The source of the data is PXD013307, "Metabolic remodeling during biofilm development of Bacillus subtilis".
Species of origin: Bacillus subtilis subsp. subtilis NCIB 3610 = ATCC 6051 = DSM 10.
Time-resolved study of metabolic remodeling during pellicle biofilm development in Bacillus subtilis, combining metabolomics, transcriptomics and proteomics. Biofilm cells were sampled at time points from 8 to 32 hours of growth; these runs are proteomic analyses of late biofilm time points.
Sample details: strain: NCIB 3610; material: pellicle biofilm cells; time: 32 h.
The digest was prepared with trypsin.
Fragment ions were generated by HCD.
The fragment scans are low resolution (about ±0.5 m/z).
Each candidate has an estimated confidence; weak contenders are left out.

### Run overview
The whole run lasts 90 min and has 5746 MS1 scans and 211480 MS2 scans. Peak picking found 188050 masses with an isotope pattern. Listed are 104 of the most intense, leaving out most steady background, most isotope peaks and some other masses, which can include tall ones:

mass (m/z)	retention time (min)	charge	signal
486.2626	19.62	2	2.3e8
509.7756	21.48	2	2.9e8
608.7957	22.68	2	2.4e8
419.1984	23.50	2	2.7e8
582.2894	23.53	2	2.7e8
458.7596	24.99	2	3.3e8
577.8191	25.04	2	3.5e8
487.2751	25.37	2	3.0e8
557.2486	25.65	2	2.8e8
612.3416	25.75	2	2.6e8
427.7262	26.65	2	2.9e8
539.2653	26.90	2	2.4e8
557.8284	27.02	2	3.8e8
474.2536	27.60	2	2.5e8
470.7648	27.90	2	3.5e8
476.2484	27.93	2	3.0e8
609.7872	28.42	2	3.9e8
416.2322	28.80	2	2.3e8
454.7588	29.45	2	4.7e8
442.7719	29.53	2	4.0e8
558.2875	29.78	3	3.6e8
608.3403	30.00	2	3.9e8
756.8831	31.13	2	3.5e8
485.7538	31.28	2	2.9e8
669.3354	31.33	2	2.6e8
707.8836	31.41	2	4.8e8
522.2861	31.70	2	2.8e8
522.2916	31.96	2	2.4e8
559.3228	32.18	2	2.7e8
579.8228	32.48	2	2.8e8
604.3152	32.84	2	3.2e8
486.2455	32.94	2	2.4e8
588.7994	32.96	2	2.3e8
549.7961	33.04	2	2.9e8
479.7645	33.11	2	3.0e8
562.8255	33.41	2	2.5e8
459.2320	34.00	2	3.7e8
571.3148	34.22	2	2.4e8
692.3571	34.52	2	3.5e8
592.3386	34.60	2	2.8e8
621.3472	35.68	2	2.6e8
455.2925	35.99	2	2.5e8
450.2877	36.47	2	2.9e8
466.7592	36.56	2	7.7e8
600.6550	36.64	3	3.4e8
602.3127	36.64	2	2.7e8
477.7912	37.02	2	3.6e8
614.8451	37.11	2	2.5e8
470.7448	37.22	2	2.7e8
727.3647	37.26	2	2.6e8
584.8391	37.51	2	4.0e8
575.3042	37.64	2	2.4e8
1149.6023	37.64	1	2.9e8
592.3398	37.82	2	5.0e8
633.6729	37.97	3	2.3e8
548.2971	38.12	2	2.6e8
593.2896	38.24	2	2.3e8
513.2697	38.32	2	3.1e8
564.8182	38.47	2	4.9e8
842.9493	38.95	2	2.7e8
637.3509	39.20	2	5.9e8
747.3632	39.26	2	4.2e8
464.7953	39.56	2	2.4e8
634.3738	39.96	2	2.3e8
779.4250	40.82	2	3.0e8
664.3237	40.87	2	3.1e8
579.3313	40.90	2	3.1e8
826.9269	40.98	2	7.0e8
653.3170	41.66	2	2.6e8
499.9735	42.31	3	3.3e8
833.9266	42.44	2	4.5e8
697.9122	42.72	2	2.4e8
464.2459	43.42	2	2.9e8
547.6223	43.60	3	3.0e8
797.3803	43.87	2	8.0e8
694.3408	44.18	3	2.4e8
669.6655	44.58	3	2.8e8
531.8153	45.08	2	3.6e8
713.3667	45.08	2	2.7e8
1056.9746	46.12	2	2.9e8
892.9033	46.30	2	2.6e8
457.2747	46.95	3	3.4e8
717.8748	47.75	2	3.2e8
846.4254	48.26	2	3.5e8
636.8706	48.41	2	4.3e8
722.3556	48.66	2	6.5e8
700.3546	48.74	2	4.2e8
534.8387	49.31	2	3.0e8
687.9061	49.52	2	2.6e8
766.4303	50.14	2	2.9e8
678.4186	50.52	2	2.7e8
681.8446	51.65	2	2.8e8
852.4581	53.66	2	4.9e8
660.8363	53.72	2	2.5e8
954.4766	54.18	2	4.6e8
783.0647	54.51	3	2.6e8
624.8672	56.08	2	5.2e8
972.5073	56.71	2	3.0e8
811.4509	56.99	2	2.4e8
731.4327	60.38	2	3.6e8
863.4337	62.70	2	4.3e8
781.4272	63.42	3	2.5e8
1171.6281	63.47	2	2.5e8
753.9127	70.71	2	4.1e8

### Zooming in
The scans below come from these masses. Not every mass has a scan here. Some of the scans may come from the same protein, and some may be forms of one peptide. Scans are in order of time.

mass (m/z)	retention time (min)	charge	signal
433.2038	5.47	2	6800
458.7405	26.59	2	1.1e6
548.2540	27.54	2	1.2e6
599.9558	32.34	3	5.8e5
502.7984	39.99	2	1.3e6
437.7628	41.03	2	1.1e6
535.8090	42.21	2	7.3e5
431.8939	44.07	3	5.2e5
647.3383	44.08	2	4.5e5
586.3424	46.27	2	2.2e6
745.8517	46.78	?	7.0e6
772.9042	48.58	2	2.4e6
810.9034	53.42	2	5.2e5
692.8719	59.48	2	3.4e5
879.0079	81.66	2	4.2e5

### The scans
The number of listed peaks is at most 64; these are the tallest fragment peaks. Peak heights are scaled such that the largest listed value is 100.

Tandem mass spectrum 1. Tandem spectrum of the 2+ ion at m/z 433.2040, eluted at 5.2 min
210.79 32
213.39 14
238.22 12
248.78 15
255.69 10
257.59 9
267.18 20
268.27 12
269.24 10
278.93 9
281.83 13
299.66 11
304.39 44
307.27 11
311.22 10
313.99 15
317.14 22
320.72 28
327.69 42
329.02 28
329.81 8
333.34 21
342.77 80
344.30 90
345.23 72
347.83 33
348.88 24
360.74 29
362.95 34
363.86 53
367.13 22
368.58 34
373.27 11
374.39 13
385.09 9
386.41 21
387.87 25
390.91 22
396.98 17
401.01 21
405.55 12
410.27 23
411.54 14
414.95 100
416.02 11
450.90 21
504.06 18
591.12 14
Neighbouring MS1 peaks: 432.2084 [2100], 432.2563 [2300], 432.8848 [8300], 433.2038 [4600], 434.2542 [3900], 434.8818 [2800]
What each peak is: none made
Match: no peptide assigned

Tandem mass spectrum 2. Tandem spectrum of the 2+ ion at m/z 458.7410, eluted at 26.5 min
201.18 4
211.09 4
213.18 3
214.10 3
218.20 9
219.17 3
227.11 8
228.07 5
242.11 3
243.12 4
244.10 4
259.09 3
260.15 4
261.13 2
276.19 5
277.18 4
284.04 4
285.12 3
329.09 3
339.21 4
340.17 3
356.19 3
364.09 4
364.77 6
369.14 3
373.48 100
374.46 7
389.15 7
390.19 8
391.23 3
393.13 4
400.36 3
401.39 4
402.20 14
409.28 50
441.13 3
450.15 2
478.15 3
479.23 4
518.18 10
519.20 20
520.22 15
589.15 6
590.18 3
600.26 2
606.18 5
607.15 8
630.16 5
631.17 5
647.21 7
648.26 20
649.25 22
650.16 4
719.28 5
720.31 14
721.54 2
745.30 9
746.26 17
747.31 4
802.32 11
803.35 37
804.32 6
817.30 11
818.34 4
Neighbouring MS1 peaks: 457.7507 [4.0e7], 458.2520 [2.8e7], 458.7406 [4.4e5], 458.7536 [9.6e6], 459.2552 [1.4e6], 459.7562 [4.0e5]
What each peak is: none made
Match: unassigned

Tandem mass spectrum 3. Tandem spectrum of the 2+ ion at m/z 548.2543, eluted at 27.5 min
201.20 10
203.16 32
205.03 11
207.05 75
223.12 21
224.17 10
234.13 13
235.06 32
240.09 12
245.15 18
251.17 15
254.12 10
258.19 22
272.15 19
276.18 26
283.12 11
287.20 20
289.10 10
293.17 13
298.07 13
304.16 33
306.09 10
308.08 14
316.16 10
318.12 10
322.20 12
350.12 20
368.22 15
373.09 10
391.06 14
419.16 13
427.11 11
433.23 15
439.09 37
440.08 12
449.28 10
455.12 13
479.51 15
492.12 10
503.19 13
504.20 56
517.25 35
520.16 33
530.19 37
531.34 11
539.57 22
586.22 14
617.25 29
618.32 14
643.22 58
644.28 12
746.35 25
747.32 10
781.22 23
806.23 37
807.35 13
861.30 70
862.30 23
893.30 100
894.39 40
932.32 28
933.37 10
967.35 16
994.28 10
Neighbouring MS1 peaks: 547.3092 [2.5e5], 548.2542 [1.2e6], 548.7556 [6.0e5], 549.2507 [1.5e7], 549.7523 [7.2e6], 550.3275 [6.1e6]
What each peak is: 276.18 y2, 439.09 y3, 586.22 y4, 643.22 y5, 322.20 y5^2, 806.23 y6, 893.30 y7, 994.28 y8, 203.16 b2, 492.12 b5-18, 440.08 y3 13C, 644.28 y5 13C, 807.35 y6 13C, 894.39 y7 13C
Match: TTSYGFYEK
Chance of being right: 0.99
Other contenders: nothing close

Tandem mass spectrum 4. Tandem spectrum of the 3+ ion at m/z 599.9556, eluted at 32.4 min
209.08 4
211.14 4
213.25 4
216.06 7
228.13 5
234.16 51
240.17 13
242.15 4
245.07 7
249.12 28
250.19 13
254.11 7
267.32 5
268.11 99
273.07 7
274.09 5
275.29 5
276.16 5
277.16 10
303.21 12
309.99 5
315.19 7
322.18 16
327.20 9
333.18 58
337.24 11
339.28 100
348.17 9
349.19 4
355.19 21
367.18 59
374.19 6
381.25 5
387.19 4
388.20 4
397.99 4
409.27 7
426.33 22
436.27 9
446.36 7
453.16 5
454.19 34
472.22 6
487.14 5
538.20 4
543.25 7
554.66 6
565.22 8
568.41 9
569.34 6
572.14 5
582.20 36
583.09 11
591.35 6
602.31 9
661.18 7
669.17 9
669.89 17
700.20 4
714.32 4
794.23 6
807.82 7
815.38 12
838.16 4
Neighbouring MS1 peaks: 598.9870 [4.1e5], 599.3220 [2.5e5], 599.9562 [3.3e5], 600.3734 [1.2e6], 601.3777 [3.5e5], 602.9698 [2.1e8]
What each peak is: 700.20 y6, 669.17 y12^2, 348.17 b3
Match: ALYIAENGEHAMSYTK
Chance of being right: 0.90
Other contenders: nothing close

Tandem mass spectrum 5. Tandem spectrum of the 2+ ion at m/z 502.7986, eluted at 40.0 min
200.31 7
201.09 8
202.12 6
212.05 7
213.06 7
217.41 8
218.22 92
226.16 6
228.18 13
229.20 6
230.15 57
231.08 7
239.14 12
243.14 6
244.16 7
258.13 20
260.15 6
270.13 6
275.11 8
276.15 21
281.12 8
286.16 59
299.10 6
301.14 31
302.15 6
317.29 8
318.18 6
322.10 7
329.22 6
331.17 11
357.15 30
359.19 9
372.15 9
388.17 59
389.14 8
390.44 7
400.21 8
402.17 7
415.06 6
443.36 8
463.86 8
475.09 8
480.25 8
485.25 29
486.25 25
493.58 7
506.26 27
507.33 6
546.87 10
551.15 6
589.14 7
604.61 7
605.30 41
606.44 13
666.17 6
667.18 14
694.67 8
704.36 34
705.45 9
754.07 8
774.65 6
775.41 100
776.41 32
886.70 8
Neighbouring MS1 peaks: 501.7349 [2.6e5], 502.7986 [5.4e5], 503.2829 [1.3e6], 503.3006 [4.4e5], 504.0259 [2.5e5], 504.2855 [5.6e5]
What each peak is: 359.19 y3, 506.26 y4, 605.30 y5, 704.36 y6, 775.41 y7, 388.17 y7^2, 230.15 b2, 301.14 b3, 400.21 b4, 270.13 y2-18, 212.05 b2-18, 372.15 a4, 507.33 y4 13C, 606.44 y5 13C, 705.45 y6 13C, 776.41 y7 13C
Match: TQAVVFAIR
Chance of being right: 0.99
Other contenders: nothing close

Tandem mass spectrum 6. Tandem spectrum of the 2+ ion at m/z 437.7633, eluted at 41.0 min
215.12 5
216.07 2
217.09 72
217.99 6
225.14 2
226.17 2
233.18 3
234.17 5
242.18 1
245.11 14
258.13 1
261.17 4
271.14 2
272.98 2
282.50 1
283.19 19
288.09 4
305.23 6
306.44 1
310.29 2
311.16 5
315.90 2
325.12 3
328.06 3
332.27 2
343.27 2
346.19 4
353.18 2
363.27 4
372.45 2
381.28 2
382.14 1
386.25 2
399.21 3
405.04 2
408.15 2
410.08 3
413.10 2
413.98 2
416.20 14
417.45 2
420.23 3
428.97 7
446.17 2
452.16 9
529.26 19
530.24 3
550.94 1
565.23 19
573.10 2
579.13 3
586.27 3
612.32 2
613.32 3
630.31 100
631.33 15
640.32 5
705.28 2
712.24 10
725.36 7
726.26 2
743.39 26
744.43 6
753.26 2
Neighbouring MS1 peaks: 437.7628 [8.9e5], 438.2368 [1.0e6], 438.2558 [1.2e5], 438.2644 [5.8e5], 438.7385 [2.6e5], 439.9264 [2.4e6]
What each peak is: 288.09 y2, 416.20 y3, 529.26 y4, 630.31 y5, 743.39 y6, 245.11 b2, 346.19 b3, 271.14 y2-17, 399.21 y3-17, 612.32 y5-18, 613.32 y5-17, 725.36 y6-18, 328.06 b3-18, 217.09 a2, 530.24 y4 13C, 631.33 y5 13C, 726.26 y6-18 13C, 744.43 y6 13C
Match: MLTLQLR
Chance of being right: 0.80
Other contenders: nothing close

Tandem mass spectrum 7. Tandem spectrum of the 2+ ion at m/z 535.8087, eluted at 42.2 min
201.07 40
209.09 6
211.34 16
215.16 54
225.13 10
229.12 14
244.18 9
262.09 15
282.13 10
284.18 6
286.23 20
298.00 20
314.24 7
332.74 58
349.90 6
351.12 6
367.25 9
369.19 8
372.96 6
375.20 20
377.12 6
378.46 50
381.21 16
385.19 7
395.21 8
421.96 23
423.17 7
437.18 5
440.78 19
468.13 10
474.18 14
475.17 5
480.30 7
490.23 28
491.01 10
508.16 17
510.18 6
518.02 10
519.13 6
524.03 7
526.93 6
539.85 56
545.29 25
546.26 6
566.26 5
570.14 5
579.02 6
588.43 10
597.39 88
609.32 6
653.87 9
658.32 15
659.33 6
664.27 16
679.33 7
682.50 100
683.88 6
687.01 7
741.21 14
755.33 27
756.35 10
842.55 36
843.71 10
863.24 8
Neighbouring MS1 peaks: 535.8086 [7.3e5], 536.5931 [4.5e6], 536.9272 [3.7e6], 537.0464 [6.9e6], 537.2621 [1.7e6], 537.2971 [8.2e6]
What each peak is: 262.09 y2, 375.20 y3, 474.18 y4, 545.29 y5, 658.32 y6, 755.33 y7, 378.46 y7^2, 842.55 y8, 421.96 y8^2, 229.12 b2, 597.39 b6, 244.18 y2-18, 298.00 b3-18, 395.21 b4-18, 508.16 b5-18, 201.07 a2, 385.19 a4, 526.93 precursor-18^2, 475.17 y4 13C, 546.26 y5 13C, 659.33 y6 13C, 756.35 y7 13C, 843.71 y8 13C
Match: EVSPLAVIDK
Chance of being right: 0.99
Other contenders: nothing close

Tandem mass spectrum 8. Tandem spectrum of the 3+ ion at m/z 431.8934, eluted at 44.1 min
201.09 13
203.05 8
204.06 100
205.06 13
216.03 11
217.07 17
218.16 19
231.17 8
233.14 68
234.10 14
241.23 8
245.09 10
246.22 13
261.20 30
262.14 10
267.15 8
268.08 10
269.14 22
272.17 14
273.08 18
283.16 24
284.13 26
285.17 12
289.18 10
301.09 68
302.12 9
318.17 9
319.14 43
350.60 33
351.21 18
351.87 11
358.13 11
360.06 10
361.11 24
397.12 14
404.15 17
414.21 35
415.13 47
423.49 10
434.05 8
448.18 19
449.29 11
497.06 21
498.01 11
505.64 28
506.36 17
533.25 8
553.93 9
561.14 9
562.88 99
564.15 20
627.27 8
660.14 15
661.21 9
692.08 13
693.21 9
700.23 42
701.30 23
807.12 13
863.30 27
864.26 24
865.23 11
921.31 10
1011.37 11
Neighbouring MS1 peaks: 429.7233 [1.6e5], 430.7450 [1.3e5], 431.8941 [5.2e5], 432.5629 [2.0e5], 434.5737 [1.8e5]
What each peak is: 204.06 y2, 319.14 y3, 700.23 y6, 350.60 y6^2, 863.30 y7, 505.64 y8^2, 284.13 b3, 301.09 y3-18, 415.13 y4-17, 701.30 y6 13C
Match: GILFYHMIDGK
Chance of being right: 0.99
Other contenders: nothing close

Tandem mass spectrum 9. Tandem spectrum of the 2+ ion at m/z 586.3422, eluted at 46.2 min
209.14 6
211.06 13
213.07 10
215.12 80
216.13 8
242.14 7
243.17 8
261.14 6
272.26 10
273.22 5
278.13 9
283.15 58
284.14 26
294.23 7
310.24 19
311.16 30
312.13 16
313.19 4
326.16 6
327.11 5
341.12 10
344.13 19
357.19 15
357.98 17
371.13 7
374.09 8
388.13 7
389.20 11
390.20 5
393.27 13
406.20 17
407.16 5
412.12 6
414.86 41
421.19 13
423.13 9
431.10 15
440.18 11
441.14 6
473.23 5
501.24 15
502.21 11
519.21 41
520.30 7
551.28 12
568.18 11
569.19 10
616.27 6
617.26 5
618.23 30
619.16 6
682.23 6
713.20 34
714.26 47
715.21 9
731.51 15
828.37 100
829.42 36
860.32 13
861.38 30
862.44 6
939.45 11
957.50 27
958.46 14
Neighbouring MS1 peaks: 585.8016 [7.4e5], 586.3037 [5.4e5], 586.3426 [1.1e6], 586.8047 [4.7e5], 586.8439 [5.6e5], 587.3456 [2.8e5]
What each peak is: 278.13 y2, 406.20 y3, 519.21 y4, 618.23 y5, 731.51 y6, 828.37 y7, 414.86 y7^2, 957.50 y8, 215.12 b2, 344.13 b3, 261.14 y2-17, 388.13 y3-18, 389.20 y3-17, 501.24 y4-18, 939.45 y8-18, 326.16 b3-18, 423.13 b4-18, 407.16 y3 13C, 520.30 y4 13C, 619.16 y5 13C, 829.42 y7 13C, 958.46 y8 13C
Match: TLEPIVLQMK
Chance of being right: 0.99
Other contenders: nothing close

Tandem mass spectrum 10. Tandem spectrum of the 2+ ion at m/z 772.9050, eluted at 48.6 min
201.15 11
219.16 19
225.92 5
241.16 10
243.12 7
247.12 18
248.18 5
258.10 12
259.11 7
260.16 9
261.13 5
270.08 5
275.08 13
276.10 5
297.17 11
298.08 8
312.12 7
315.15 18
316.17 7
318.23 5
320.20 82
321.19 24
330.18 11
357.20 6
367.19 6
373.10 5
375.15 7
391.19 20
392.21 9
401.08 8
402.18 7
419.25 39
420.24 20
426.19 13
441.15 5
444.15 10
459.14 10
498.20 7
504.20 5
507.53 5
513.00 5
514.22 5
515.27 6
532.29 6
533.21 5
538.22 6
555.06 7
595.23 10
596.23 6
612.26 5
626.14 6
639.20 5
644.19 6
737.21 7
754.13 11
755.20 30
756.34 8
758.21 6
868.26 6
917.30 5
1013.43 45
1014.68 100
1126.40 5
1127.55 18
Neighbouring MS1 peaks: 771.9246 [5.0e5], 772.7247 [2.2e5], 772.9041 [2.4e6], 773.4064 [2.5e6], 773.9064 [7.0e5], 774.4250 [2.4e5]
What each peak is: 260.16 y2, 375.15 y3, 538.22 y4, 595.23 y5, 758.21 y6, 459.14 y8^2, 1013.43 y9, 1126.40 y10, 320.20 b3, 419.25 b4, 532.29 b5, 243.12 y2-17, 357.20 y3-18, 401.08 b4-18, 391.19 a4, 504.20 a5
Match: TAFVIPSAYGYDIK
Chance of being right: 0.99
Other contenders: nothing close

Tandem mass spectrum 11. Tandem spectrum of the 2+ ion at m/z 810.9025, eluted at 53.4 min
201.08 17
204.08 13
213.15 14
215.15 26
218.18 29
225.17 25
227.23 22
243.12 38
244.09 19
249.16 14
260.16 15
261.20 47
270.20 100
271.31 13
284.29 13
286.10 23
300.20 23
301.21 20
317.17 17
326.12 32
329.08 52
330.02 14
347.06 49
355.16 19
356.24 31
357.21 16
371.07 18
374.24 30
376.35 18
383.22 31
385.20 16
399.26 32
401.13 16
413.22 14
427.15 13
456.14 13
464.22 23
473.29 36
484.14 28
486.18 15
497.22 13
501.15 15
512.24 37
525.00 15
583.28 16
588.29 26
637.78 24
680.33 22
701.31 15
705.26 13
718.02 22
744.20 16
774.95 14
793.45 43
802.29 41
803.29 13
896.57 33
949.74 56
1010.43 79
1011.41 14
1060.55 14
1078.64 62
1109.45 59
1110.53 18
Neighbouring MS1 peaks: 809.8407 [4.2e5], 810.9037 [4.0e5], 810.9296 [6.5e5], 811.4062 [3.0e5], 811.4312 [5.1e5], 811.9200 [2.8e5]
What each peak is: 204.08 y2, 261.20 y3, 374.24 y4, 473.29 y5, 588.29 y6, 701.31 y7, 1078.64 y10, 718.02 y13^2, 347.06 b3, 243.12 y3-18, 356.24 y4-18, 1060.55 y10-18, 329.08 b3-18
Match: EGC[Carbamidomethyl]PVEFTLDVIGGK
Chance of being right: 0.99
Other contenders: nothing close

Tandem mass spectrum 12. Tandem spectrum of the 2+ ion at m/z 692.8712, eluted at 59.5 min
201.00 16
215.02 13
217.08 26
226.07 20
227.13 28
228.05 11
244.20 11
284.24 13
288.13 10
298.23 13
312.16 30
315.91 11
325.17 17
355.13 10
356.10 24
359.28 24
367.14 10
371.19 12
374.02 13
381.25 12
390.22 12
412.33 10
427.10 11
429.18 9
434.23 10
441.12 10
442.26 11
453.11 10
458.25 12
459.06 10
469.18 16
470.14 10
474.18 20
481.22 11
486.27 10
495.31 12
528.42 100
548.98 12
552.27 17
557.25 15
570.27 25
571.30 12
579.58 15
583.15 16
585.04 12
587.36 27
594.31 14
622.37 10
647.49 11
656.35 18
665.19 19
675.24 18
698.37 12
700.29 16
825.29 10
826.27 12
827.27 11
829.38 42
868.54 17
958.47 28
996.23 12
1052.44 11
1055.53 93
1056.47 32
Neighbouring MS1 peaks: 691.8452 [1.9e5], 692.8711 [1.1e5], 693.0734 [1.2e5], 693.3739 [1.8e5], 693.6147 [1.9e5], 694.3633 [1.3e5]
What each peak is: 288.13 y2, 359.28 y3, 474.18 y4, 587.36 y5, 700.29 y6, 829.38 y7, 958.47 y8, 1055.53 y9, 528.42 y9^2, 585.04 y10^2, 217.08 b2, 427.10 b4, 570.27 y5-17, 312.16 b3-18, 571.30 y5-17 13C, 1056.47 y9 13C
Match: DTLPEELIDAIR
Chance of being right: 0.99
Other contenders: nothing close

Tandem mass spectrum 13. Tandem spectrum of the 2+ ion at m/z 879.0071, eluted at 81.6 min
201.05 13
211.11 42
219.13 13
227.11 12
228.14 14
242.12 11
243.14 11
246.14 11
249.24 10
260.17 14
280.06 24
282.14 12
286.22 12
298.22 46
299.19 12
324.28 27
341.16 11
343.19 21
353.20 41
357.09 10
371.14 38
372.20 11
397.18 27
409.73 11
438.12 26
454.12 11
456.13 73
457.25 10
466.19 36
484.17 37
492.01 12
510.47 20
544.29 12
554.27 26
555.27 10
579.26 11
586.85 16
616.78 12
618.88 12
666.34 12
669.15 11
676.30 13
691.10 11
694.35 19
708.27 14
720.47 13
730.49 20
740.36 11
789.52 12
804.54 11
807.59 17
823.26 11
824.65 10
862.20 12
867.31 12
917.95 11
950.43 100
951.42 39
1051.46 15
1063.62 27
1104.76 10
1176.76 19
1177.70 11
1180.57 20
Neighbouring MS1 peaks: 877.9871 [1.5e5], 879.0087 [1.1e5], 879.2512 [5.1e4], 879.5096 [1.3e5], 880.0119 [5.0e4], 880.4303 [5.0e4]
What each peak is: 260.17 y2, 554.27 y4, 669.15 y5, 740.36 y6, 950.43 y8, 1063.62 y9, 1176.76 y10, 730.49 y12^2, 211.11 b2, 298.22 b3, 484.17 b4, 694.35 b6, 807.59 b7, 242.12 y2-18, 243.14 y2-17, 280.06 b3-18, 466.19 b4-18, 676.30 b6-18, 789.52 b7-18, 456.13 a4, 666.34 a6, 555.27 y4 13C, 951.42 y8 13C, 1177.70 y10 13C
Match: LPSWPLLPIADFFLK
Chance of being right: 0.99
Other contenders: nothing close

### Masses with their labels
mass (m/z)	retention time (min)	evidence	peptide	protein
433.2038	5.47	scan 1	unassigned	-
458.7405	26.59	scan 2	unassigned	-
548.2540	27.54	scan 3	TTSYGFYEK	yqkD
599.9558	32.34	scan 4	ALYIAENGEHAMSYTK	yqkD
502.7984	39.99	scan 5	TQAVVFAIR	yxjL
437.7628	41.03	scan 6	MLTLQLR (uncertain)	yybR (or a close relative), if the peptide is right
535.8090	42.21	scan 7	EVSPLAVIDK	yqkD
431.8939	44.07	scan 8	GILFYHMIDGK	yybR
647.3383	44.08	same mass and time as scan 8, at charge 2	GILFYHMIDGK	yybR
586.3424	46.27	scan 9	TLEPIVLQMK	yybR
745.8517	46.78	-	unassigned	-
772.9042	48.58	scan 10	TAFVIPSAYGYDIK	yqkD
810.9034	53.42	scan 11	EGC[Carbamidomethyl]PVEFTLDVIGGK	yybR
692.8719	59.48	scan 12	DTLPEELIDAIR	yxjL
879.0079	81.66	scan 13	LPSWPLLPIADFFLK	yqkD

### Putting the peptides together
- Scans 3, 4, 7, 10 and 13: 5 peptides of Uncharacterized protein YqkD (yqkD, P54567). These scans cover residues 58-71, 126-134, 204-218, 227-236 and 269-284 of its 305 residues.
- Scans 5 and 12: 2 peptides of Uncharacterized transcriptional regulatory protein YxjL (yxjL, P55184). These scans cover residues 109-120 and 205-213 of its 218 residues.
- Scans 8, 9 and 11: 3 peptides of Uncharacterized HTH-type transcriptional regulator YybR (yybR, P37486). These scans cover residues 12-26, 29-39 and 92-101 of its 125 residues. Scan 6 may belong here too.